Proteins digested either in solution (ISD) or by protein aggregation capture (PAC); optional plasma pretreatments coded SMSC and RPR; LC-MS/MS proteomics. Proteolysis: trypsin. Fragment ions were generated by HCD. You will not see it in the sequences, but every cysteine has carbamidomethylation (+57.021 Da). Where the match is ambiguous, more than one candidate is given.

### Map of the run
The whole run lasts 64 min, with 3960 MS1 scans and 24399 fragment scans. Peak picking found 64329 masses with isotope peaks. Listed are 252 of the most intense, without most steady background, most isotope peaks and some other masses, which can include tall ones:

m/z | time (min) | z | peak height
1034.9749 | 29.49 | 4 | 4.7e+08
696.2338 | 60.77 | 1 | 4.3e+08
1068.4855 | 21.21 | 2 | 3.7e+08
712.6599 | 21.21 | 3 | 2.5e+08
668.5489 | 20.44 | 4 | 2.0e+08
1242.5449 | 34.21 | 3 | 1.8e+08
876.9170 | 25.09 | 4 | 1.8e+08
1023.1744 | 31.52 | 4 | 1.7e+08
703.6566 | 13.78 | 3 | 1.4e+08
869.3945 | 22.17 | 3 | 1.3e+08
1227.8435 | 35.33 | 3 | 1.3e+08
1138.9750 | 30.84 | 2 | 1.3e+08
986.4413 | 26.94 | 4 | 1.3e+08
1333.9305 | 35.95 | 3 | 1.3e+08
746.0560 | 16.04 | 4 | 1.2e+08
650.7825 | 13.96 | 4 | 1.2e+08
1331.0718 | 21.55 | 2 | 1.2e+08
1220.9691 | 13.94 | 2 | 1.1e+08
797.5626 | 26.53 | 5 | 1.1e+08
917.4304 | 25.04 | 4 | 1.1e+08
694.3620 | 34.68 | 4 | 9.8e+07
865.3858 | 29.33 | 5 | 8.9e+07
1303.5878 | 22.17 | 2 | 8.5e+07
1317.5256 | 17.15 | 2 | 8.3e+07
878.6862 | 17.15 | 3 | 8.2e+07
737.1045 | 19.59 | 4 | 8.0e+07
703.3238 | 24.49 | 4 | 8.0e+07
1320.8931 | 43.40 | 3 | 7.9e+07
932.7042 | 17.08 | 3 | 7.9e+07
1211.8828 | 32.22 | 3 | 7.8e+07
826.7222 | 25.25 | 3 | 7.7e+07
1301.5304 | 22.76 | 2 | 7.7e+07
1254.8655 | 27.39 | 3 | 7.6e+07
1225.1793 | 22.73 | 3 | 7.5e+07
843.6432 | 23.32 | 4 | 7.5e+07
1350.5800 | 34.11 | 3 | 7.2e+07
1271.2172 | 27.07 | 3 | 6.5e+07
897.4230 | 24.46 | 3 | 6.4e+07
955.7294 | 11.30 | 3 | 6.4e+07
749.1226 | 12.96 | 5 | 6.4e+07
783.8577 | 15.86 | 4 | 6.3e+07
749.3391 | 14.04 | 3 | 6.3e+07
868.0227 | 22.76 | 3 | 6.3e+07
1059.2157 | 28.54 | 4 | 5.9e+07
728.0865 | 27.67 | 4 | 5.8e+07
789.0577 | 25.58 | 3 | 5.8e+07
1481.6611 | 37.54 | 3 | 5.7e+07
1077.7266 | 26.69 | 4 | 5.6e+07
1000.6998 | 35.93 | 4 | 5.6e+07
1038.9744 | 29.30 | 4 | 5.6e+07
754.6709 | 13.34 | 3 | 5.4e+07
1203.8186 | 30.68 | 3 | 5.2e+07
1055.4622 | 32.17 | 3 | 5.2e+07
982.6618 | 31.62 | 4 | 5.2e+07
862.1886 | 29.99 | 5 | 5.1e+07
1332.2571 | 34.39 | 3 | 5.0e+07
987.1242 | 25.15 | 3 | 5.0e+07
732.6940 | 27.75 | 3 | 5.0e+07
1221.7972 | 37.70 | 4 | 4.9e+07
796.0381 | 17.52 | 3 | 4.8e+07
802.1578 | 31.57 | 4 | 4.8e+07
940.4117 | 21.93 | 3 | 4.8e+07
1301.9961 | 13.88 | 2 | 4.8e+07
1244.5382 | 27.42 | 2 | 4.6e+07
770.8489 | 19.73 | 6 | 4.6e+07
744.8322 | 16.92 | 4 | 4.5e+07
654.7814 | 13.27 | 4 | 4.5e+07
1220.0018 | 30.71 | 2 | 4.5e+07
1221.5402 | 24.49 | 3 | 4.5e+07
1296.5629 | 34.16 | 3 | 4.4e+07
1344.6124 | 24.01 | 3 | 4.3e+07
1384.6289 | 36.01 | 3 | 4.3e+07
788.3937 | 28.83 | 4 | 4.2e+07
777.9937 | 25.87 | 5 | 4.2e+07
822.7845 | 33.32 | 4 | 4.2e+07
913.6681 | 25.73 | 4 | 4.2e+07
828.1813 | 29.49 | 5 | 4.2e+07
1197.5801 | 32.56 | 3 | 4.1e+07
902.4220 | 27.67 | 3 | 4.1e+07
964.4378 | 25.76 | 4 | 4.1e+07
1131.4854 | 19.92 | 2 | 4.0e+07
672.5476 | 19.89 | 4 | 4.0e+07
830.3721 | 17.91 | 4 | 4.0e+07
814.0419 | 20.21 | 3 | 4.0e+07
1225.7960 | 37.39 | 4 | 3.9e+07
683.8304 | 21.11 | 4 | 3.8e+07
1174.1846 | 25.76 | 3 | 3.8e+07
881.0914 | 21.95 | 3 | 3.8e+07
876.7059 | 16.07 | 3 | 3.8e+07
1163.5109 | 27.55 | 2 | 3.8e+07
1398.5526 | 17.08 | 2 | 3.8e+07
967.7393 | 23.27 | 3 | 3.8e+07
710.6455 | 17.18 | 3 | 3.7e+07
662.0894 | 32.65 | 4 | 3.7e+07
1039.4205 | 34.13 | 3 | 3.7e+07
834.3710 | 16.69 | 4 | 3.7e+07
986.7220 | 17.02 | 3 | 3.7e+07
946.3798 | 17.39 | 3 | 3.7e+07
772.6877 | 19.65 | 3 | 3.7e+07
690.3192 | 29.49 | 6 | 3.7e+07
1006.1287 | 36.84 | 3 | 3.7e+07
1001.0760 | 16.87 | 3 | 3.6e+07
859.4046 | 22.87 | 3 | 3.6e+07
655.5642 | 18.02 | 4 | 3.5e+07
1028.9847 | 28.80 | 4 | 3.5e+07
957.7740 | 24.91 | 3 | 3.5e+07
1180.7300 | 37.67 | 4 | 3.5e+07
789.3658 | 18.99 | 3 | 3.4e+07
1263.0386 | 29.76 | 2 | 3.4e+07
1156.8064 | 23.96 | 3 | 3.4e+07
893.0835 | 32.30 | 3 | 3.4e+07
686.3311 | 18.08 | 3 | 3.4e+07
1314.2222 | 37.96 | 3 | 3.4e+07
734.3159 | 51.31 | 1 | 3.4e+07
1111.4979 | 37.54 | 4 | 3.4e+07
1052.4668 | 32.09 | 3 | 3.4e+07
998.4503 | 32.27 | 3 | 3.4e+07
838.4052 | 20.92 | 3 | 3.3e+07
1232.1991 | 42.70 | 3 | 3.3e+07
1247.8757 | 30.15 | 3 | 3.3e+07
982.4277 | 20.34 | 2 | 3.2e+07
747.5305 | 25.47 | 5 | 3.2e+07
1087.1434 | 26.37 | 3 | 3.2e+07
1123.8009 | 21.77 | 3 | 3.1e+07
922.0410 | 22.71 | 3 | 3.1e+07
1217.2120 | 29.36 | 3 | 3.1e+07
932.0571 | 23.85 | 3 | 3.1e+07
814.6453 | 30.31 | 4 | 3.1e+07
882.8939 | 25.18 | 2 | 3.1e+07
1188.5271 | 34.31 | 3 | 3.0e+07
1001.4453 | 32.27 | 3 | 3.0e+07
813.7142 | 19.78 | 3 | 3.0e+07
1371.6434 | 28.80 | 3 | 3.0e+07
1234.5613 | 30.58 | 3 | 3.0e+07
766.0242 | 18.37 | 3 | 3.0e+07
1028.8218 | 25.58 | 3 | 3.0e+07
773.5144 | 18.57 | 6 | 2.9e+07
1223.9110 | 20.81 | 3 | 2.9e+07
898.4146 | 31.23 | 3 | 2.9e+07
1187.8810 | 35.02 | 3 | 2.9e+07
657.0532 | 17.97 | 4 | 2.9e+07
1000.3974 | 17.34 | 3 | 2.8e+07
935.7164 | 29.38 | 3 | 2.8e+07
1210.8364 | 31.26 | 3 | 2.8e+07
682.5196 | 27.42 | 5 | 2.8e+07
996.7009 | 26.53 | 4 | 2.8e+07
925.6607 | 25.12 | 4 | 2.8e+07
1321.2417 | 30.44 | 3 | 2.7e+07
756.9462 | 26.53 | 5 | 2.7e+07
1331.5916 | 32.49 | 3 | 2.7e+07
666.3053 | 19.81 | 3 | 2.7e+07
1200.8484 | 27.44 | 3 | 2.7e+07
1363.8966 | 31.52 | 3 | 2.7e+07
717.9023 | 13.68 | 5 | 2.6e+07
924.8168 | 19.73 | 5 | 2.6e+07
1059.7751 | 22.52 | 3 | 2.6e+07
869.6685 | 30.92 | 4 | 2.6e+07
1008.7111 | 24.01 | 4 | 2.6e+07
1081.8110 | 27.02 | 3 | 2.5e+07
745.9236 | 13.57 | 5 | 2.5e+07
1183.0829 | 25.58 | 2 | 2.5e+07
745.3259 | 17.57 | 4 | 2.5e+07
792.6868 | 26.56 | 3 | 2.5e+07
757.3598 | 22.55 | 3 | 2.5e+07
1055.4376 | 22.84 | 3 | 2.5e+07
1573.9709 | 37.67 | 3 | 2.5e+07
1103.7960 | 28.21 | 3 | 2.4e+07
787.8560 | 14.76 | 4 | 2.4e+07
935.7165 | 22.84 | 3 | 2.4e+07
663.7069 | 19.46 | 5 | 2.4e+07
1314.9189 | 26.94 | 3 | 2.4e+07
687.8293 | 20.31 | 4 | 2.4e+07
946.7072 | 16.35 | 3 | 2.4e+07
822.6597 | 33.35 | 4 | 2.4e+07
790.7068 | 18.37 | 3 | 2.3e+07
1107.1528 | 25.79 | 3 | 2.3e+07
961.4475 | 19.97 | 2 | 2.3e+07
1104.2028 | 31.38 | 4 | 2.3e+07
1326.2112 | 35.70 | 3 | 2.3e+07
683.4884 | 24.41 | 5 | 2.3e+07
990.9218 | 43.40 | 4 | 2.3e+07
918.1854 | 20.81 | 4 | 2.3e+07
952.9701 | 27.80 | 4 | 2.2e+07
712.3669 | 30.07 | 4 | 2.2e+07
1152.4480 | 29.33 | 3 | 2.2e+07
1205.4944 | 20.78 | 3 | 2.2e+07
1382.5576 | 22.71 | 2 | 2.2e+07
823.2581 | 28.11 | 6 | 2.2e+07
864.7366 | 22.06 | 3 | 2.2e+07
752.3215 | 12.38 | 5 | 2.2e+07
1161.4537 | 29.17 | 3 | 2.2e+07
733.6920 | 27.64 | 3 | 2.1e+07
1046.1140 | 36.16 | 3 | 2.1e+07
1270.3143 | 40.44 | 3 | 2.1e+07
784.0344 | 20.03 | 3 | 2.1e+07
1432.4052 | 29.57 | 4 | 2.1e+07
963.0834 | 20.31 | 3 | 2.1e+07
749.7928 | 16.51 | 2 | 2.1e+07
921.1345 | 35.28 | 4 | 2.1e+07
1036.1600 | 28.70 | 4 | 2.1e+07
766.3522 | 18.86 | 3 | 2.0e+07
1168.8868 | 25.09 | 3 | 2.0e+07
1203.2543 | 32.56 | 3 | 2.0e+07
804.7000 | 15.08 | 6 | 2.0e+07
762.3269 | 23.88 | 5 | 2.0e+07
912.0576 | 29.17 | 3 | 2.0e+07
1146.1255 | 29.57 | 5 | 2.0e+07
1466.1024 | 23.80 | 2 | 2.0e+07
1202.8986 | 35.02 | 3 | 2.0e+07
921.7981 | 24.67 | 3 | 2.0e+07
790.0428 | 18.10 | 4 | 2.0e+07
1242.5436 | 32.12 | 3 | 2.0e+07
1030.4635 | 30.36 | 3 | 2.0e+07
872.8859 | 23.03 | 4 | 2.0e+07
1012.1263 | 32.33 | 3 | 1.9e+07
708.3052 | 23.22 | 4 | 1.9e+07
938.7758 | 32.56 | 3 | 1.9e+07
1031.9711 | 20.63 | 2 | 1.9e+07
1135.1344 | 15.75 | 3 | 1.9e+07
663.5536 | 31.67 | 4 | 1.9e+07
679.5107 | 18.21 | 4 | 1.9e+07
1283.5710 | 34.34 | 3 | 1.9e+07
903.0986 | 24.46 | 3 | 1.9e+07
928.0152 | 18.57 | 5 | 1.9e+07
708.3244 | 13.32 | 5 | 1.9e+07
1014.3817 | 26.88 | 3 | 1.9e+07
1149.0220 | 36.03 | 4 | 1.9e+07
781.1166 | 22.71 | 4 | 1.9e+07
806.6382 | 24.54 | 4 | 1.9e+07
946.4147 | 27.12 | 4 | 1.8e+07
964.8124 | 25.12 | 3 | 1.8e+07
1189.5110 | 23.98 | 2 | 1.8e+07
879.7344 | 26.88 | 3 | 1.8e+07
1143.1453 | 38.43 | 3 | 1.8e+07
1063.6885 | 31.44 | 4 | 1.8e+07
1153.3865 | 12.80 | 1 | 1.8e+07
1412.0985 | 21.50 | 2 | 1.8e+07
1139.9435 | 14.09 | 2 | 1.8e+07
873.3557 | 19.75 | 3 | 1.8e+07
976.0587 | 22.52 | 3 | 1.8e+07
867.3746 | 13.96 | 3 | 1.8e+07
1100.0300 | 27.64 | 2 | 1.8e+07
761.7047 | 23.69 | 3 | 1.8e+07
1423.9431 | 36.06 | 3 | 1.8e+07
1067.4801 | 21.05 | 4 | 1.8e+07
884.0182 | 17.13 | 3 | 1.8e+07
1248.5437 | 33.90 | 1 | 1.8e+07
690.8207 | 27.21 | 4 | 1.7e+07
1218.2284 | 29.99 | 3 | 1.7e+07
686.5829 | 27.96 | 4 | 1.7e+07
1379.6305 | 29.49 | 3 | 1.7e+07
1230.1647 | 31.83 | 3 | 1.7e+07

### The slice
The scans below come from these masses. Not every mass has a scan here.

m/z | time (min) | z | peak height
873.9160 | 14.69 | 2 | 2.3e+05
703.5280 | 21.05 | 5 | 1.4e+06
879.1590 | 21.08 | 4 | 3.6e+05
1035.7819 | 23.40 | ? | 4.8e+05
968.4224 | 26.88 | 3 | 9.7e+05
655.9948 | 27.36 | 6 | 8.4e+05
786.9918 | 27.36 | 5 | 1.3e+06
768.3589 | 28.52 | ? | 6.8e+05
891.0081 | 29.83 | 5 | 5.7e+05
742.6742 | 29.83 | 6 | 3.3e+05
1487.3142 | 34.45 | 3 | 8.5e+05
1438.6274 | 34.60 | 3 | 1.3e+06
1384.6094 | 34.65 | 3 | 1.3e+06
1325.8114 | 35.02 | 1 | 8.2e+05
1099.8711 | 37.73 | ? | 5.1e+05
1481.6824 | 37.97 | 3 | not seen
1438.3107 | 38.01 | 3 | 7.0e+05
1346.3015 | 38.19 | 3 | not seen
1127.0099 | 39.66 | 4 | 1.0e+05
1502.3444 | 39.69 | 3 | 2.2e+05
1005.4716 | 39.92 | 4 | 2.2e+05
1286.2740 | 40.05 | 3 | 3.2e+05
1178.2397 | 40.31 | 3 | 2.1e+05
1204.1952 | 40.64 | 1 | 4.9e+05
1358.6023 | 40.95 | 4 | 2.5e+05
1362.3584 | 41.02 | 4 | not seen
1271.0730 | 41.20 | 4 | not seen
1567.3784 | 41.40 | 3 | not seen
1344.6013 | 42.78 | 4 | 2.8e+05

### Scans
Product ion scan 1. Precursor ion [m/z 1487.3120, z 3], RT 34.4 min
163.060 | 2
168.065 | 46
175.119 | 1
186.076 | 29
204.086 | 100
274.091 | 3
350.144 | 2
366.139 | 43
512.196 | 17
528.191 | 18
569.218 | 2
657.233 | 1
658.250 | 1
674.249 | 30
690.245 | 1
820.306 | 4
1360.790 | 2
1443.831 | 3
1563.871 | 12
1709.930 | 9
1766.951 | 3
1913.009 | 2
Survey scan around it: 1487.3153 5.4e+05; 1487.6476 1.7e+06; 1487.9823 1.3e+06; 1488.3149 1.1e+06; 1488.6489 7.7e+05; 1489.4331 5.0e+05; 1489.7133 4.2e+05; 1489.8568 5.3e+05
Candidate peptides: none found

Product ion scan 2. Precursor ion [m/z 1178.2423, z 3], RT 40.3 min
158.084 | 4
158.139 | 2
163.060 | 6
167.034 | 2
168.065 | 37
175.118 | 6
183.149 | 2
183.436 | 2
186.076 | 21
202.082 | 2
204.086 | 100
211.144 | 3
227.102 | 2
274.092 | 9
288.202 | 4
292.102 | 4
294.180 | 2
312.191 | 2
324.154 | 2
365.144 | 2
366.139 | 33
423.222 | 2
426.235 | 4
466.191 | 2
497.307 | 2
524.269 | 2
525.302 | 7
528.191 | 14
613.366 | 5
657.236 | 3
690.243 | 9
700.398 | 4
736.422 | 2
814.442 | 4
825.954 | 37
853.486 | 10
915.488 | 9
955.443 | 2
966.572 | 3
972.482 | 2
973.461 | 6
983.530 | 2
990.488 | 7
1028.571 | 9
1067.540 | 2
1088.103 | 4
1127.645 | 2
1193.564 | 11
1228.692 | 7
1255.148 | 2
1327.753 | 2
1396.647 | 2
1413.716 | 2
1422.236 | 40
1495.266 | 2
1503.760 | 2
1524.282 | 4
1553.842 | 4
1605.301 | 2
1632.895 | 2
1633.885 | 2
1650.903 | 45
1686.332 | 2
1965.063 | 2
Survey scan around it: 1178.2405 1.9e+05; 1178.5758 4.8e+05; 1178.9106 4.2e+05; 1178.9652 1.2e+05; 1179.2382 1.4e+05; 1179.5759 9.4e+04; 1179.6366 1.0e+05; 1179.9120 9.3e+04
Candidate peptides: unidentified

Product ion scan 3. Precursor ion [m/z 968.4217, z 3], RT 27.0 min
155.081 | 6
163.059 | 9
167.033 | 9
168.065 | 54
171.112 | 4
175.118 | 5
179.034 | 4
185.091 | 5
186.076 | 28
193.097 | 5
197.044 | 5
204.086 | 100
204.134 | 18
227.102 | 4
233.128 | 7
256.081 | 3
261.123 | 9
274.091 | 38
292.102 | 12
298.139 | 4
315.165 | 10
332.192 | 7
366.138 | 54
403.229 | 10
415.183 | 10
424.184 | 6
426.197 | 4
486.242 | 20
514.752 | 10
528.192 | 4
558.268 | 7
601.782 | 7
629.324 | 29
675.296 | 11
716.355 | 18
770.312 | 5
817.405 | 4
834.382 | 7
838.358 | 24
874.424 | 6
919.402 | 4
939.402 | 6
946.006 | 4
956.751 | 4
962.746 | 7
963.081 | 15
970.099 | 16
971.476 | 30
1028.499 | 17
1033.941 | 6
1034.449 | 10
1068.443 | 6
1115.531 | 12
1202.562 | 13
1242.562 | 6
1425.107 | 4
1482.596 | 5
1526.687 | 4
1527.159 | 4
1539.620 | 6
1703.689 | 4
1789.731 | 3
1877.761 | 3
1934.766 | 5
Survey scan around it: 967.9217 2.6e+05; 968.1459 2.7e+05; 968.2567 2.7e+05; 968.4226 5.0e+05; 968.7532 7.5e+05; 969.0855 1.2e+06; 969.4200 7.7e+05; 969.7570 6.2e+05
Candidate peptides:
1. LGEDPYYTENGGGQGYSSGPGTSPEAQGK (very strong)
Assignments: {"971.48": "y10+", "629.32": "y6+", "838.36": "b7+", "486.24": "y10++", "204.13": "y2+", "716.36": "y7+", "1028.50": "y11+", "963.08": "prec-NH3+++ 13C", "1202.56": "y13+", "1115.53": "y12+", "675.30": "b6+", "514.75": "y11++", "403.23": "y4+", "415.18": "b4+", "315.17": "y6++", "332.19": "y3+", "962.75": "prec-NH3+++", "558.27": "y12++", "601.78": "y13++", "1068.44": "b9+", "874.42": "y9+", "939.40": "b8+", "424.18": "PYY internal", "817.41": "y8+", "426.20": "PEAQ internal", "298.14": "PEA internal", "171.11": "b2+"}

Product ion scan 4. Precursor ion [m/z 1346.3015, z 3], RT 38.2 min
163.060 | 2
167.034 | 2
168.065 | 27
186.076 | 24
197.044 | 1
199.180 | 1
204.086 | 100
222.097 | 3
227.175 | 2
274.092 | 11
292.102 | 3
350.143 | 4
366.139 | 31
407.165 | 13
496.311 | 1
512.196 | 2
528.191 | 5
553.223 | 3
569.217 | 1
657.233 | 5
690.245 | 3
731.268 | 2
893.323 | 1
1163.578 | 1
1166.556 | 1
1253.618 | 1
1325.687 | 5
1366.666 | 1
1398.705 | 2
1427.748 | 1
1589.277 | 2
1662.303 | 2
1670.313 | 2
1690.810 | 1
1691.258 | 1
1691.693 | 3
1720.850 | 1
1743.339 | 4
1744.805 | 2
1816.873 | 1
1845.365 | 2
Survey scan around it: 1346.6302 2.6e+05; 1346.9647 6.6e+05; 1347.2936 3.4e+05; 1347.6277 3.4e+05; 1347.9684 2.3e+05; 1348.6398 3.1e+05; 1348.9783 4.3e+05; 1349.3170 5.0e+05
Candidate peptides: no peptide assigned

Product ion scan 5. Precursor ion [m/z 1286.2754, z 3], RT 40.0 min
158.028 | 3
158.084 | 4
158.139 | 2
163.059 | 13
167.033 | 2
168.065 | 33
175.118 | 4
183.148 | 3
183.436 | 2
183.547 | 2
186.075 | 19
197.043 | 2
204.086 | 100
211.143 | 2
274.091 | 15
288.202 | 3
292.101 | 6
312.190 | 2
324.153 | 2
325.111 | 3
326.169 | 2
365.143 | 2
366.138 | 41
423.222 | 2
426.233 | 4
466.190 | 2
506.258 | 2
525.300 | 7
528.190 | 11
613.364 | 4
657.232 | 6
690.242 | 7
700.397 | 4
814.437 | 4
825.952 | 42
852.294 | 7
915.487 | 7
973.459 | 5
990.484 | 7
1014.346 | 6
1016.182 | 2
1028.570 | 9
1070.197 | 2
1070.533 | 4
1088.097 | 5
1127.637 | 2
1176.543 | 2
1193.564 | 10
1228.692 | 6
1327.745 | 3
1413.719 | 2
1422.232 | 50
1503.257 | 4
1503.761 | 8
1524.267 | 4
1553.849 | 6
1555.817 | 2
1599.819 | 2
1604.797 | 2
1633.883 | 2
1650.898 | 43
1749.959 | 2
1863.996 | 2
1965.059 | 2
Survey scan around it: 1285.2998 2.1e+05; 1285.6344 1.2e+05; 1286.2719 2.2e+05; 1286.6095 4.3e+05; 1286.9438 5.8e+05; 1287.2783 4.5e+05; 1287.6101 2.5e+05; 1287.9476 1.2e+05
Candidate peptides:
1. SNYTPITNVPPEVTVLTNSPVELR with an N-glycan of about 1216 Da, composition not settled (strong)
Assignments: {"204.09": "oxonium HexNAc", "1422.23": "Y1++", "1650.90": "y15+", "825.95": "y15++", "366.14": "oxonium HexHexNAc", "168.07": "oxonium HexNAc-2H2O", "186.08": "oxonium HexNAc-H2O", "528.19": "oxonium Hex2HexNAc", "1028.57": "y9+", "915.49": "y8+", "990.48": "b9+", "525.30": "PITNV internal", "1553.85": "y14+", "1228.69": "y11+", "973.46": "b9-NH3+", "1088.10": "y20++", "700.40": "y6+", "175.12": "y1+", "814.44": "y7+", "613.36": "y5+", "1070.53": "Y3+++ 13C", "426.23": "PITN internal", "288.20": "y2+", "183.15": "PI-CO internal", "1327.75": "y12+", "1604.80": "Y3++", "1749.96": "y16+", "1965.06": "y18+", "365.14": "b3+", "312.19": "TPI internal", "1127.64": "y10+", "1864.00": "y17+", "211.14": "PI internal", "1633.88": "y15-NH3+", "1016.18": "Y2+++", "423.22": "VPPE internal", "466.19": "b4+", "326.17": "PEV internal", "1070.20": "Y3+++", "324.15": "PPE internal"}

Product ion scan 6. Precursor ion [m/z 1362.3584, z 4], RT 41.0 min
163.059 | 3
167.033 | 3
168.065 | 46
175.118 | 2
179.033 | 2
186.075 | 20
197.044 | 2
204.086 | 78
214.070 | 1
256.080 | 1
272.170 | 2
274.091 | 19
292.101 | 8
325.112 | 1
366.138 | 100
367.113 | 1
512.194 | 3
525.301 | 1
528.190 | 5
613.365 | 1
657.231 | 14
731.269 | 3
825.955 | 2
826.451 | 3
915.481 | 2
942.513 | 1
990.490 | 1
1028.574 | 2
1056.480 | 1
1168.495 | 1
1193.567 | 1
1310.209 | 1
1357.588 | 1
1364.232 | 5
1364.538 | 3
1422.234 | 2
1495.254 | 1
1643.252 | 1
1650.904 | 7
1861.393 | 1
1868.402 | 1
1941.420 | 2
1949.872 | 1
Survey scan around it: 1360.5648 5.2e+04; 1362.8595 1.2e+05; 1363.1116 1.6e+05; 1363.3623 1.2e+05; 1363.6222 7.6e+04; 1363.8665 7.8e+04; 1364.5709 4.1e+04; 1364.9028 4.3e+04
Candidate peptides: unidentified

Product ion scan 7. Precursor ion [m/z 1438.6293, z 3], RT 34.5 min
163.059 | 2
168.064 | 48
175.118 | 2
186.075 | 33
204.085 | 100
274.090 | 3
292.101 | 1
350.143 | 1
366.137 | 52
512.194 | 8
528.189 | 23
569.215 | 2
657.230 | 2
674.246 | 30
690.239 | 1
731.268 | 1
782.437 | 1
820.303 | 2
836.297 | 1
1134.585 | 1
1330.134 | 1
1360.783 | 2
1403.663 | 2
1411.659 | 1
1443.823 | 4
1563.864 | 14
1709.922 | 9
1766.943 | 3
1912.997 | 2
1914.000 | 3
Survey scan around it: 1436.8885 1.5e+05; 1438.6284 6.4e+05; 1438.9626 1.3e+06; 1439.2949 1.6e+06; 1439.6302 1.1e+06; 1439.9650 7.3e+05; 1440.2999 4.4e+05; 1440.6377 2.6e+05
Candidate peptides: unidentified

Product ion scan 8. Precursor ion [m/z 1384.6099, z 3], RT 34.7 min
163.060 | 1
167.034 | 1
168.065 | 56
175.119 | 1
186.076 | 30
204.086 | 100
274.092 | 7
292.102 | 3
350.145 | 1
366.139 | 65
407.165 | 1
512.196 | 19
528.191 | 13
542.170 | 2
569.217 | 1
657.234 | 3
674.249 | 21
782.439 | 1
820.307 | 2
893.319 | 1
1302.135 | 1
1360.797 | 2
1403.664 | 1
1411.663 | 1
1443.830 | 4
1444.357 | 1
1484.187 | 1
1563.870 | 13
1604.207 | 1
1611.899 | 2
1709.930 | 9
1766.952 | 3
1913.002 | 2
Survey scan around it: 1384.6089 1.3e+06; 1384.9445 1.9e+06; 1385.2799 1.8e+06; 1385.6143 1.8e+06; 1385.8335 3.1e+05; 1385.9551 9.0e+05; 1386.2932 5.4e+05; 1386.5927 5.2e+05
Candidate peptides: unassigned

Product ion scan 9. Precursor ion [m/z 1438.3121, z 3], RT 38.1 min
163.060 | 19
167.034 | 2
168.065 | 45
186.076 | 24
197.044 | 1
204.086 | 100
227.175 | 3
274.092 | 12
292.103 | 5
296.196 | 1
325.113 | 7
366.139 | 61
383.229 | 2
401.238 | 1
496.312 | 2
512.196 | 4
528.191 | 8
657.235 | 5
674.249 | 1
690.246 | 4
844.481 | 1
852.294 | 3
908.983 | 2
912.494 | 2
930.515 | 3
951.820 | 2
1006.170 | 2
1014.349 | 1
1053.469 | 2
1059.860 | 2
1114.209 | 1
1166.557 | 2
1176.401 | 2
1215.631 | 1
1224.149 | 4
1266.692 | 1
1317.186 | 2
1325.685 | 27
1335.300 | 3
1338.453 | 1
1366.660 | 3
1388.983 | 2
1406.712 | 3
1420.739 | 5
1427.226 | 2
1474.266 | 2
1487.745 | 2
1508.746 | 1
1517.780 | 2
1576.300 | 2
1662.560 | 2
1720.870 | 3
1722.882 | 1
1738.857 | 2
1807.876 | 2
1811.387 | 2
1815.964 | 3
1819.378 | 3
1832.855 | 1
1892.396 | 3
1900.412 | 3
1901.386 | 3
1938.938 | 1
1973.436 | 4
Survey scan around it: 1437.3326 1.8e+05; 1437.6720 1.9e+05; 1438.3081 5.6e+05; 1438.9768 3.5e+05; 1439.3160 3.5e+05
Candidate peptides: unknown

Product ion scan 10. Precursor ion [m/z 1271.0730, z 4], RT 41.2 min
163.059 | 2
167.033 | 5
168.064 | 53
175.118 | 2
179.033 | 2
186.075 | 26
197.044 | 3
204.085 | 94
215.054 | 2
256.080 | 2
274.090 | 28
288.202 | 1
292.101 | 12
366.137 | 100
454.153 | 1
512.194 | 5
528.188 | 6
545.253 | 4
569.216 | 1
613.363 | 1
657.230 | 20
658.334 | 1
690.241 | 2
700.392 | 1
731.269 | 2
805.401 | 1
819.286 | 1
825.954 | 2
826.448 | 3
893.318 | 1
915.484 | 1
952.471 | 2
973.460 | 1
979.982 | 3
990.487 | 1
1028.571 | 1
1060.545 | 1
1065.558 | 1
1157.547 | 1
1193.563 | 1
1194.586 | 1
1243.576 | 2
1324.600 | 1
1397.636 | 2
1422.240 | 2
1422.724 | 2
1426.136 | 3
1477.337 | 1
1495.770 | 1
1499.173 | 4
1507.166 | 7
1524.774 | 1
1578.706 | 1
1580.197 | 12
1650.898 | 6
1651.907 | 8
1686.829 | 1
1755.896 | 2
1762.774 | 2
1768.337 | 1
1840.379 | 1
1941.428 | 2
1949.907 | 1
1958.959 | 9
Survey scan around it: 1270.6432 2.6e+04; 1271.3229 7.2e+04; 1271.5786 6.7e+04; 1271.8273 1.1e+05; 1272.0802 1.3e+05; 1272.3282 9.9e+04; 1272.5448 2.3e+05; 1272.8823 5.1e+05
Candidate peptides: no confident match

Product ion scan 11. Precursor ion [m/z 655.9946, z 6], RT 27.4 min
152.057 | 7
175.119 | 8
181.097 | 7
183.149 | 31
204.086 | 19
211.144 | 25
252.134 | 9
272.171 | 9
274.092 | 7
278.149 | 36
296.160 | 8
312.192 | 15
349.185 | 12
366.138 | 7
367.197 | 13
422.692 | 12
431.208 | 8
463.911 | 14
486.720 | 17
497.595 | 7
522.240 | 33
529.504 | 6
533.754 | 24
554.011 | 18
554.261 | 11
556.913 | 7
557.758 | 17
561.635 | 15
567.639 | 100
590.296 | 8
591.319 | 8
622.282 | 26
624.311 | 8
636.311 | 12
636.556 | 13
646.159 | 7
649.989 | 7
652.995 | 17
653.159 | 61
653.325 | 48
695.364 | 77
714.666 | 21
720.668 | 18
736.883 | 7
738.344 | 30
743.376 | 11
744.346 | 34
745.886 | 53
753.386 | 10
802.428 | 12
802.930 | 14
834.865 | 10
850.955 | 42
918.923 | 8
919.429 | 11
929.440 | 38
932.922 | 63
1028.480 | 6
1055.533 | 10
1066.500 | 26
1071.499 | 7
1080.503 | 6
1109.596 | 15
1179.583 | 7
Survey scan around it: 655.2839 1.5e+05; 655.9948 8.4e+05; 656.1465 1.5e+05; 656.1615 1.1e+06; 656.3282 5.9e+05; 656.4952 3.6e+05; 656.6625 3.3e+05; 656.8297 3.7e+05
Candidate peptides:
1. GQHHQQQQAAGGSESHPVPPTAPLTPLLHGEGASQQPR (strong)
Assignments: {"567.64": "y16+++", "695.36": "y13++", "932.92": "b18++", "653.16": "prec-NH3^6", "745.89": "y14++", "653.33": "prec-NH3^6 13C", "850.96": "y16++", "929.44": "y9+", "278.15": "PPT-H2O internal", "744.35": "b22+++", "522.24": "b9++", "183.15": "PL-CO internal", "622.28": "b18+++", "1066.50": "y10+", "211.14": "PL internal", "533.75": "y10++", "720.67": "b21+++", "486.72": "b8++", "653.00": "prec-H2O^6", "557.76": "b10++", "312.19": "PLT internal", "463.91": "y13+++", "802.93": "y15++ 13C", "367.20": "PPTA internal", "802.43": "y15++", "422.69": "b7++", "743.38": "y7+", "834.87": "b16++", "272.17": "y2+", "296.16": "PPT internal", "590.30": "y11++", "175.12": "y1+", "591.32": "y17+++", "1071.50": "b21-H2O++", "556.91": "b16+++", "736.88": "y14-H2O++", "1179.58": "y11+", "497.60": "y14+++", "1080.50": "b21++"}

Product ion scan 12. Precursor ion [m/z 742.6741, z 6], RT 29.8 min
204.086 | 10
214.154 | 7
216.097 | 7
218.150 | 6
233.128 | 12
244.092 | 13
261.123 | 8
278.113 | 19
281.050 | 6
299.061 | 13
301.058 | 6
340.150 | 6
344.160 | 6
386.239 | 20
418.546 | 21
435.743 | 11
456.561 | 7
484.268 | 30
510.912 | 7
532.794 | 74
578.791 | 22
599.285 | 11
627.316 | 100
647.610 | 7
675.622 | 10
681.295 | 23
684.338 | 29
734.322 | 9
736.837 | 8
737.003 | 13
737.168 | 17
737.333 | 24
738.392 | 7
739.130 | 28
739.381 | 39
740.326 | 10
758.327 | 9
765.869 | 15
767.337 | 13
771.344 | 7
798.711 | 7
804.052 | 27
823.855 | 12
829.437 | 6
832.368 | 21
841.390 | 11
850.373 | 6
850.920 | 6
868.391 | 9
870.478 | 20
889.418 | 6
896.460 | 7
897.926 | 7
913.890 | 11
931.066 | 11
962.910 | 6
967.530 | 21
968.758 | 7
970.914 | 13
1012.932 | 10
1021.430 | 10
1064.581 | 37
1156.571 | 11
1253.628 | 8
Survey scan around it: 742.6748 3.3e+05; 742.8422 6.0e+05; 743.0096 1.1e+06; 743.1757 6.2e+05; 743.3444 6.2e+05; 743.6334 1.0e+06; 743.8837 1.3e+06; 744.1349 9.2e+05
Candidate peptides:
1. QIHMVHKPDDDTDMYNTPYTYNAGLYNPPYSAQSHPAAK (strong)
Assignments: {"627.32": "y12++", "684.34": "y13++", "804.05": "y22+++", "681.30": "b17+++", "578.79": "y11++", "418.55": "y12+++", "832.37": "b14++", "386.24": "y4+", "278.11": "YN internal", "765.87": "y14++", "970.91": "b16++", "233.13": "PY-CO internal", "823.86": "b14-NH3++", "1156.57": "y11+", "913.89": "b15++", "1021.43": "b17++", "1012.93": "b17-NH3++", "758.33": "b13-NH3++", "1253.63": "y12+", "261.12": "PY internal", "456.56": "y13+++", "216.10": "NT internal", "738.39": "y7+", "214.15": "a2+", "510.91": "y14+++", "647.61": "b16+++", "896.46": "y9+", "850.92": "y16++", "218.15": "y2+"}

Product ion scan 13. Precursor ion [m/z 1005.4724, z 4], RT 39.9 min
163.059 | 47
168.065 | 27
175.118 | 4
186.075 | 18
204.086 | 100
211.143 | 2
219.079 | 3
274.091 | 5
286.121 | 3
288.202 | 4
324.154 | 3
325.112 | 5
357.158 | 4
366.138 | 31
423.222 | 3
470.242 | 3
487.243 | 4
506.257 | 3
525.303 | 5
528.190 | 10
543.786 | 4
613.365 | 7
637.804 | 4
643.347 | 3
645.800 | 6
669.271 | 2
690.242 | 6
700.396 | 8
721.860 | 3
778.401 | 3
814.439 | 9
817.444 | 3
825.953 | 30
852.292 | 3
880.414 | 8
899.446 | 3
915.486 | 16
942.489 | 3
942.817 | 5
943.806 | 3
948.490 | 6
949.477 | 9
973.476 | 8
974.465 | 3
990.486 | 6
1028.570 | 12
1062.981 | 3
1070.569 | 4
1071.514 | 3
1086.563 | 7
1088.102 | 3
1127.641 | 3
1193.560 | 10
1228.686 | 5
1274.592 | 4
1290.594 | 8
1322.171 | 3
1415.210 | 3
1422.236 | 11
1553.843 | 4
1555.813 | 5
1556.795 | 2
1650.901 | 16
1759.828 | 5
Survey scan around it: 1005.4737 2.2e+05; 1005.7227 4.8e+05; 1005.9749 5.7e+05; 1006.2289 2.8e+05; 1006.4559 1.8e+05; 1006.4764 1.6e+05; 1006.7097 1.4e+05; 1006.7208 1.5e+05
Candidate peptides: not identified

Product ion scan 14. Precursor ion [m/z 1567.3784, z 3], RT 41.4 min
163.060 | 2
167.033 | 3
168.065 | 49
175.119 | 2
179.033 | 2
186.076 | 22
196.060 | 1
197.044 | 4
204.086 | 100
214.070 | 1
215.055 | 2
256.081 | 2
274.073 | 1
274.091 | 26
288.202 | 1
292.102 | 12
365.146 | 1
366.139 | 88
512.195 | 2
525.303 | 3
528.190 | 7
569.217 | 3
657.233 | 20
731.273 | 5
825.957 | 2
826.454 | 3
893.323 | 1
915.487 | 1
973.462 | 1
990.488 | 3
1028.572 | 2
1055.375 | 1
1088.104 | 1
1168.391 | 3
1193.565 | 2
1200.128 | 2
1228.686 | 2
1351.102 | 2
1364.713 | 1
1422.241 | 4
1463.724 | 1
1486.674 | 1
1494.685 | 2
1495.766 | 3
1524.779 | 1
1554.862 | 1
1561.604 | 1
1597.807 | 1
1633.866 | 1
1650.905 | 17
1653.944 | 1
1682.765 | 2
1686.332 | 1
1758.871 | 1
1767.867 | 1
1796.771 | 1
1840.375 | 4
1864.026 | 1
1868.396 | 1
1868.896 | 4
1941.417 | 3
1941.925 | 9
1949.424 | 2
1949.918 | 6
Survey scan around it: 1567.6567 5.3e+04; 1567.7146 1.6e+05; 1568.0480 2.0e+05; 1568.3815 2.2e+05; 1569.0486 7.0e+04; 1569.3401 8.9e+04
Candidate peptides: no peptide assigned

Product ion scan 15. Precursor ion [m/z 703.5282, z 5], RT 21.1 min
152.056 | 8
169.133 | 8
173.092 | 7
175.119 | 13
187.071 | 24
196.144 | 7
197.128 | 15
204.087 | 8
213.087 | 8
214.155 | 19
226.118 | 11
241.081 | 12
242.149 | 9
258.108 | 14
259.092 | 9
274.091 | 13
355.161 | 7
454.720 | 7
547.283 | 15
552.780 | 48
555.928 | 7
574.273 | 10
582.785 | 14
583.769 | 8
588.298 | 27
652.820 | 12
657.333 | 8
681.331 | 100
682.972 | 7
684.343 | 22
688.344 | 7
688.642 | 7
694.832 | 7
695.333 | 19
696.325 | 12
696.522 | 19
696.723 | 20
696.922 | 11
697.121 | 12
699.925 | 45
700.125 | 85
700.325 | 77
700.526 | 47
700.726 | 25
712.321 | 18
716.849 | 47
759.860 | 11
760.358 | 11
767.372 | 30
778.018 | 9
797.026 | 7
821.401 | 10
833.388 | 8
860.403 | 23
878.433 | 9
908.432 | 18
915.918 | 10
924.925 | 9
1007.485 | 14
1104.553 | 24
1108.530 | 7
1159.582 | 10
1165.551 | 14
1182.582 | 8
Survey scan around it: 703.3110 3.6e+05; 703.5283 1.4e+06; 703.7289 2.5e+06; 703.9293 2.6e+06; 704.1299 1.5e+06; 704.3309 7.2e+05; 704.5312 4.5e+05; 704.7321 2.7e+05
Candidate peptides:
1. QIAERPAEETGPQEEEGETAGEAPVSHHAATER (very strong)
Assignments: {"681.33": "y13++", "700.13": "prec-NH3^5", "700.33": "prec-NH3^5 13C", "552.78": "y10++", "716.85": "y14++", "700.53": "prec-NH3^5 13C2", "699.93": "prec-H2O^5", "767.37": "y15++", "588.30": "y11++", "700.73": "prec-NH3^5 13C3", "187.07": "EG internal", "1104.55": "y10+", "860.40": "y17++", "684.34": "y6+", "214.16": "a2+", "908.43": "y8+", "547.28": "y5+", "197.13": "PV internal", "1165.55": "b11-NH3+", "582.79": "b11-H2O++", "258.11": "QE internal", "175.12": "y1+", "652.82": "y12++", "241.08": "EE-H2O internal", "226.12": "PQ internal", "760.36": "b14-NH3++", "759.86": "b14-H2O++", "915.92": "y18-H2O++", "821.40": "y7+", "259.09": "EE internal", "778.02": "y22+++", "924.93": "y18++", "242.15": "b2+", "878.43": "b8-NH3+", "833.39": "b15++", "1182.58": "b11+", "169.13": "PV-CO internal", "1108.53": "b10-NH3+", "454.72": "y8++", "797.03": "y23+++", "173.09": "TA internal", "355.16": "PQE internal"}

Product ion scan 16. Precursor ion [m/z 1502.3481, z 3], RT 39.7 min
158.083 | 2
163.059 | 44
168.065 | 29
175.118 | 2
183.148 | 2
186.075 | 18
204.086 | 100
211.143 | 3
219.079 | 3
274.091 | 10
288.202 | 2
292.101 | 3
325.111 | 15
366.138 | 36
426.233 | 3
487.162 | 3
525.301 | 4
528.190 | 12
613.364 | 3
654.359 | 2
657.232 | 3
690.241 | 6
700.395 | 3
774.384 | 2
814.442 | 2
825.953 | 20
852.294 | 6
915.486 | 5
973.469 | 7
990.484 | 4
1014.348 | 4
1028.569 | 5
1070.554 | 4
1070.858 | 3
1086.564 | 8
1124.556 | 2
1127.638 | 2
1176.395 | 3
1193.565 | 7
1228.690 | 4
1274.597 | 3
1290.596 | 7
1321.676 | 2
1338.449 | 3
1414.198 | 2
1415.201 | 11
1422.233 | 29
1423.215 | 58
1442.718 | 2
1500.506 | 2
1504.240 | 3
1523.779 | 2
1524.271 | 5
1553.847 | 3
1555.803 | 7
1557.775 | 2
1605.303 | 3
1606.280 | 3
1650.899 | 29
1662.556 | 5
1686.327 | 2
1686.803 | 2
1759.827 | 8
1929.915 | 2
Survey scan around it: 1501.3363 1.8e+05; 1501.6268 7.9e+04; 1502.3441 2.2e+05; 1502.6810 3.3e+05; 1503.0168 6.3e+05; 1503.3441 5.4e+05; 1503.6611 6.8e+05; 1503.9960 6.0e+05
Candidate peptides:
1. SNYTPITNVPPEVTVLTNSPVELR with an N-glycan of about 1865 Da, composition not settled (strong)
Assignments: {"204.09": "oxonium HexNAc", "366.14": "oxonium HexHexNAc", "1650.90": "y15+", "168.07": "oxonium HexNAc-2H2O", "1422.23": "Y1++", "825.95": "y15++", "186.08": "oxonium HexNAc-H2O", "528.19": "oxonium Hex2HexNAc", "1524.27": "Y2++ 13C", "915.49": "y8+", "1028.57": "y9+", "525.30": "PITNV internal", "990.48": "b9+", "1228.69": "y11+", "613.36": "y5+", "1553.85": "y14+", "426.23": "PITN internal", "211.14": "PI internal", "700.40": "y6+", "1127.64": "y10+", "1523.78": "Y2++", "175.12": "y1+", "814.44": "y7+", "183.15": "PI-CO internal", "288.20": "y2+"}

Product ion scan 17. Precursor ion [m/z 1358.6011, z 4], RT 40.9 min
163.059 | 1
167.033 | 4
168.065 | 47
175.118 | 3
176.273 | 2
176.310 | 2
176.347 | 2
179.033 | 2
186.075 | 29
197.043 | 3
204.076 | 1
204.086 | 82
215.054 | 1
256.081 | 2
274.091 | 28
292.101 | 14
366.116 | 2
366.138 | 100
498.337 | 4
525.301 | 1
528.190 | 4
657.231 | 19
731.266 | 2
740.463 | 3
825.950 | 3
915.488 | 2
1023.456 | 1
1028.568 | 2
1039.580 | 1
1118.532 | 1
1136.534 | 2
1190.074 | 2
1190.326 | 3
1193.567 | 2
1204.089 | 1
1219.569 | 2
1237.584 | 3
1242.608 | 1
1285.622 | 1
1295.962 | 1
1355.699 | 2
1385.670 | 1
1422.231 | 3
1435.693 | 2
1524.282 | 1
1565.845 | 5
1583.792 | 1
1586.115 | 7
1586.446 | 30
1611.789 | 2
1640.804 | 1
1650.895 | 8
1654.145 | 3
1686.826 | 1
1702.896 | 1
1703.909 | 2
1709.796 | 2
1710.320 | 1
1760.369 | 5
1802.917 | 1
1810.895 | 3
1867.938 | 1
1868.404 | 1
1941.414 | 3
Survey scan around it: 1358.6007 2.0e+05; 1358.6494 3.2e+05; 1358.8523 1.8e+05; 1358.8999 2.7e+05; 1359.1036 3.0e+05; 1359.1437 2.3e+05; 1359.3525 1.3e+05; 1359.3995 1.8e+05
Candidate peptides: unidentified

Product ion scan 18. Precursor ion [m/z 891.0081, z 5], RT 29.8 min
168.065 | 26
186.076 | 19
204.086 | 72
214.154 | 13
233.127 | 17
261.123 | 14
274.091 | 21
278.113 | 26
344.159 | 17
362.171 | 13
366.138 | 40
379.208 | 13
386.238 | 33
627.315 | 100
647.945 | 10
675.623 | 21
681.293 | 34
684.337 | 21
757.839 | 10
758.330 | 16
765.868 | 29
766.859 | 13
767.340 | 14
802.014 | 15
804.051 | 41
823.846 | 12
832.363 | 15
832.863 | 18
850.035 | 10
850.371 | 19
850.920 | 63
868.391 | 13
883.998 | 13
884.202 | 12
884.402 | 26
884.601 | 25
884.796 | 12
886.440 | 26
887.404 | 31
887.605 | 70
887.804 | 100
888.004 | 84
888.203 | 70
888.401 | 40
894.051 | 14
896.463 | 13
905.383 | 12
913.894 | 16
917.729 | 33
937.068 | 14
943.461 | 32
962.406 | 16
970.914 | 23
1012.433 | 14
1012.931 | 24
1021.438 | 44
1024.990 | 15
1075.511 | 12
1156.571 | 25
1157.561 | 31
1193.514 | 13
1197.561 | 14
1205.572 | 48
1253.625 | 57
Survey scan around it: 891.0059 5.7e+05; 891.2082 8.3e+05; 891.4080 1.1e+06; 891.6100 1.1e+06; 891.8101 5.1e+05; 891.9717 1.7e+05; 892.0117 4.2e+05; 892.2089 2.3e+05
Same neutral mass as scan 12, in a different charge state and at about the same time. Shared peaks include scan 12's y9+, y11+, y12+, y12++, y13++, y14++, y16++ and y22+++.
Candidate peptides:
1. QIHMVHKPDDDTDMYNTPYTYNAGLYNPPYSAQSHPAAK (strong)
Assignments: {"887.80": "prec-NH3^5 13C", "627.32": "y12++", "888.00": "prec-NH3^5 13C2", "887.61": "prec-NH3^5", "888.20": "prec-NH3^5 13C3", "850.92": "y16++", "1253.63": "y12+", "1205.57": "y22++", "1021.44": "b17++", "804.05": "y22+++", "681.29": "b17+++", "386.24": "y4+", "917.73": "b23+++", "943.46": "y18++", "887.40": "prec-H2O^5", "765.87": "y14++", "278.11": "YN internal", "886.44": "y17++", "1156.57": "y11+", "1012.93": "b17-NH3++", "970.91": "b16++", "684.34": "y13++", "832.86": "b14++ 13C", "344.16": "TPY-H2O internal", "233.13": "PY-CO internal", "962.41": "b16-NH3++", "913.89": "b15++", "758.33": "b13-NH3++", "1024.99": "y19++", "832.36": "b14++", "894.05": "b22+++", "1012.43": "b17-H2O++", "261.12": "PY internal", "362.17": "TPY internal", "379.21": "b3+", "214.15": "a2+", "1193.51": "b20-NH3++", "896.46": "y9+", "905.38": "b15-NH3++", "1075.51": "y20++", "823.85": "b14-NH3++", "757.84": "b13-H2O++"}

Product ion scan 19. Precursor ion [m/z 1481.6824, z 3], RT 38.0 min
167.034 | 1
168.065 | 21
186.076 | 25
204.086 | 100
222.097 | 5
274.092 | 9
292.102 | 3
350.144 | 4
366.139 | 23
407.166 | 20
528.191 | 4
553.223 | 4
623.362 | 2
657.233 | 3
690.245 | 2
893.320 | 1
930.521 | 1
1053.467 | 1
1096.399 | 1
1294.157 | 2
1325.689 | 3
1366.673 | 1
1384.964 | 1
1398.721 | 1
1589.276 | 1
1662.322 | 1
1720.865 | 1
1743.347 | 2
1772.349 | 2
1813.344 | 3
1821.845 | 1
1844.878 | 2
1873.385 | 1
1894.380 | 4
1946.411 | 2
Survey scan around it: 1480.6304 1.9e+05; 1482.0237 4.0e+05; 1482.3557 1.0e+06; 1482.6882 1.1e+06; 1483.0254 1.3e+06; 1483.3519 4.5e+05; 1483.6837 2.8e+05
Candidate peptides: not identified

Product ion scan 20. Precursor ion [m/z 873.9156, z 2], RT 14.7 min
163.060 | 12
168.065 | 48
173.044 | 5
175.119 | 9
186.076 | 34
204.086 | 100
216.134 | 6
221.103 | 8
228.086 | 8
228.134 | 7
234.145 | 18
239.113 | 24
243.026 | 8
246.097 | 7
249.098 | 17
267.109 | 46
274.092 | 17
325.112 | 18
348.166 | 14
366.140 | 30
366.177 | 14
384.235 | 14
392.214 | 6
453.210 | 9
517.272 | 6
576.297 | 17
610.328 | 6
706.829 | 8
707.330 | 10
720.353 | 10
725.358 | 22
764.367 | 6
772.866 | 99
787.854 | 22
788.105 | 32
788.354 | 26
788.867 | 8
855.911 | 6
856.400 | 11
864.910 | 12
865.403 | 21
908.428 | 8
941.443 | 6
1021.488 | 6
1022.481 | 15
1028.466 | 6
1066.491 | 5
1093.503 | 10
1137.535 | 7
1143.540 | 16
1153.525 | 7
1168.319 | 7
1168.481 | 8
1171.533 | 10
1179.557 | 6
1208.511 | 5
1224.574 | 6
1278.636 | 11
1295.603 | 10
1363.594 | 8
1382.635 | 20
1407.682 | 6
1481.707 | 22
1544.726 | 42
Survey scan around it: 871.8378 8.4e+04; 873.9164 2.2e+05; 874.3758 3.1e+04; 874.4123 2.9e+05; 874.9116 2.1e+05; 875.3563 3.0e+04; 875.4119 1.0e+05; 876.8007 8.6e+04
Candidate peptides:
1. VQRPEDASGGSSPSGTSK (strong)
Assignments: {"725.36": "b6+", "865.40": "prec-NH3++", "234.15": "y2+", "576.30": "y6+", "1143.54": "a12+", "1022.48": "y12+", "384.24": "b3+", "864.91": "prec-H2O++", "1171.53": "b12+", "707.33": "b15++ 13C", "1363.59": "y15+", "706.83": "b15++", "1153.53": "b12-H2O+", "228.13": "b2+", "392.21": "y4+", "610.33": "b5+", "216.13": "y2-H2O+", "1066.49": "b11-H2O+"}

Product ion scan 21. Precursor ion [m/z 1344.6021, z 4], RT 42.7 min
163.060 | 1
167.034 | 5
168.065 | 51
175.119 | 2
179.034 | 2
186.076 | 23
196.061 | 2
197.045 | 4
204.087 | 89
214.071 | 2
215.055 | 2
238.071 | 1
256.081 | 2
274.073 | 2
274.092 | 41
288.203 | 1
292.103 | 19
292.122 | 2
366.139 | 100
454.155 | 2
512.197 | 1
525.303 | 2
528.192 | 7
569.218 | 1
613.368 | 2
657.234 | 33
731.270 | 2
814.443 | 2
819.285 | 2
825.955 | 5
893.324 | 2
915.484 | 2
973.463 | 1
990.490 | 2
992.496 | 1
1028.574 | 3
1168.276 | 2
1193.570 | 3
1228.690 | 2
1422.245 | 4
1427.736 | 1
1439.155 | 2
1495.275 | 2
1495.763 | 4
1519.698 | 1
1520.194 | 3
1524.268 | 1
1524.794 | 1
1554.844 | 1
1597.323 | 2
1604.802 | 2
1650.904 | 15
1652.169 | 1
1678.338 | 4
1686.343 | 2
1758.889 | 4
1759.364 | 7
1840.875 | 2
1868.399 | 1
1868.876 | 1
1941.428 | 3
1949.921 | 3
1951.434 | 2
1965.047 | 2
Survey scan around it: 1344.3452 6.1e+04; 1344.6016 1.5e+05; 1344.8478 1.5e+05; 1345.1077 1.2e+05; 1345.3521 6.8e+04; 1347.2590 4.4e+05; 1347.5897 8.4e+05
Candidate peptides:
1. SNYTPITNVPPEVTVLTNSPVELR, glycosylated (about 2733 Da of glycan, composition uncertain), taking the precursor as the M+2 isotope peak (strong)
Assignments: {"366.14": "oxonium HexHexNAc", "204.09": "oxonium HexNAc", "168.07": "oxonium HexNAc-2H2O", "274.09": "oxonium NeuAc-H2O", "657.23": "oxonium HexHexNAcNeuAc", "186.08": "oxonium HexNAc-H2O", "292.10": "oxonium NeuAc", "1650.90": "y15+", "528.19": "oxonium Hex2HexNAc", "825.96": "y15++", "1422.25": "Y1++", "1028.57": "y9+", "915.48": "y8+", "1228.69": "y11+", "990.49": "b9+", "525.30": "PITNV internal", "613.37": "y5+", "1495.28": "Y1+Fuc++", "1604.80": "Y3++", "175.12": "y1+", "814.44": "y7+", "973.46": "b9-NH3+", "288.20": "y2+", "512.20": "oxonium HexHexNAcFuc"}

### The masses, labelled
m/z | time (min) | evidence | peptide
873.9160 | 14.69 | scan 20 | VQRPEDASGGSSPSGTSK
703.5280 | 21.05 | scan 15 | QIAERPAEETGPQEEEGETAGEAPVSHHAATER
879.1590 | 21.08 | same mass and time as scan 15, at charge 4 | QIAERPAEETGPQEEEGETAGEAPVSHHAATER
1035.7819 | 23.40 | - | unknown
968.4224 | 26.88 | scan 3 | LGEDPYYTENGGGQGYSSGPGTSPEAQGK
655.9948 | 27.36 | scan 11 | GQHHQQQQAAGGSESHPVPPTAPLTPLLHGEGASQQPR
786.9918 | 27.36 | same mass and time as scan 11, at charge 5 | GQHHQQQQAAGGSESHPVPPTAPLTPLLHGEGASQQPR
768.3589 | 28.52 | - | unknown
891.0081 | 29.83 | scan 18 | QIHMVHKPDDDTDMYNTPYTYNAGLYNPPYSAQSHPAAK
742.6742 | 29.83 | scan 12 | QIHMVHKPDDDTDMYNTPYTYNAGLYNPPYSAQSHPAAK
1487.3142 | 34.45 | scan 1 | unknown
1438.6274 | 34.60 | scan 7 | unknown
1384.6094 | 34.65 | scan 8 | unknown
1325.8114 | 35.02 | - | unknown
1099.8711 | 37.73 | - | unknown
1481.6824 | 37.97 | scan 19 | unknown
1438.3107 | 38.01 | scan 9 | unknown
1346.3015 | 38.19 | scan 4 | unknown
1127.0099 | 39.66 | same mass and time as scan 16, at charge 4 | SNYTPITNVPPEVTVLTNSPVELR carrying about 1865 Da of N-glycan of unsettled composition
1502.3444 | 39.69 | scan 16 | SNYTPITNVPPEVTVLTNSPVELR, glycosylated (about 1865 Da of glycan, composition uncertain)
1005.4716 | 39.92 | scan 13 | unknown
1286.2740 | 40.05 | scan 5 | SNYTPITNVPPEVTVLTNSPVELR, glycosylated (about 1216 Da of glycan, composition uncertain)
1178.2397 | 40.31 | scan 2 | unknown
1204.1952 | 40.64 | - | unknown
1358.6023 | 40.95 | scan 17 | unknown
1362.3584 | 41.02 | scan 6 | unknown
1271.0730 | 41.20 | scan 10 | unknown
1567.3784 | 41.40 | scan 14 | unknown
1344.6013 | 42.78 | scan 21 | SNYTPITNVPPEVTVLTNSPVELR plus an N-glycan near 2733 Da; its composition is open, taking the precursor as the M+2 isotope peak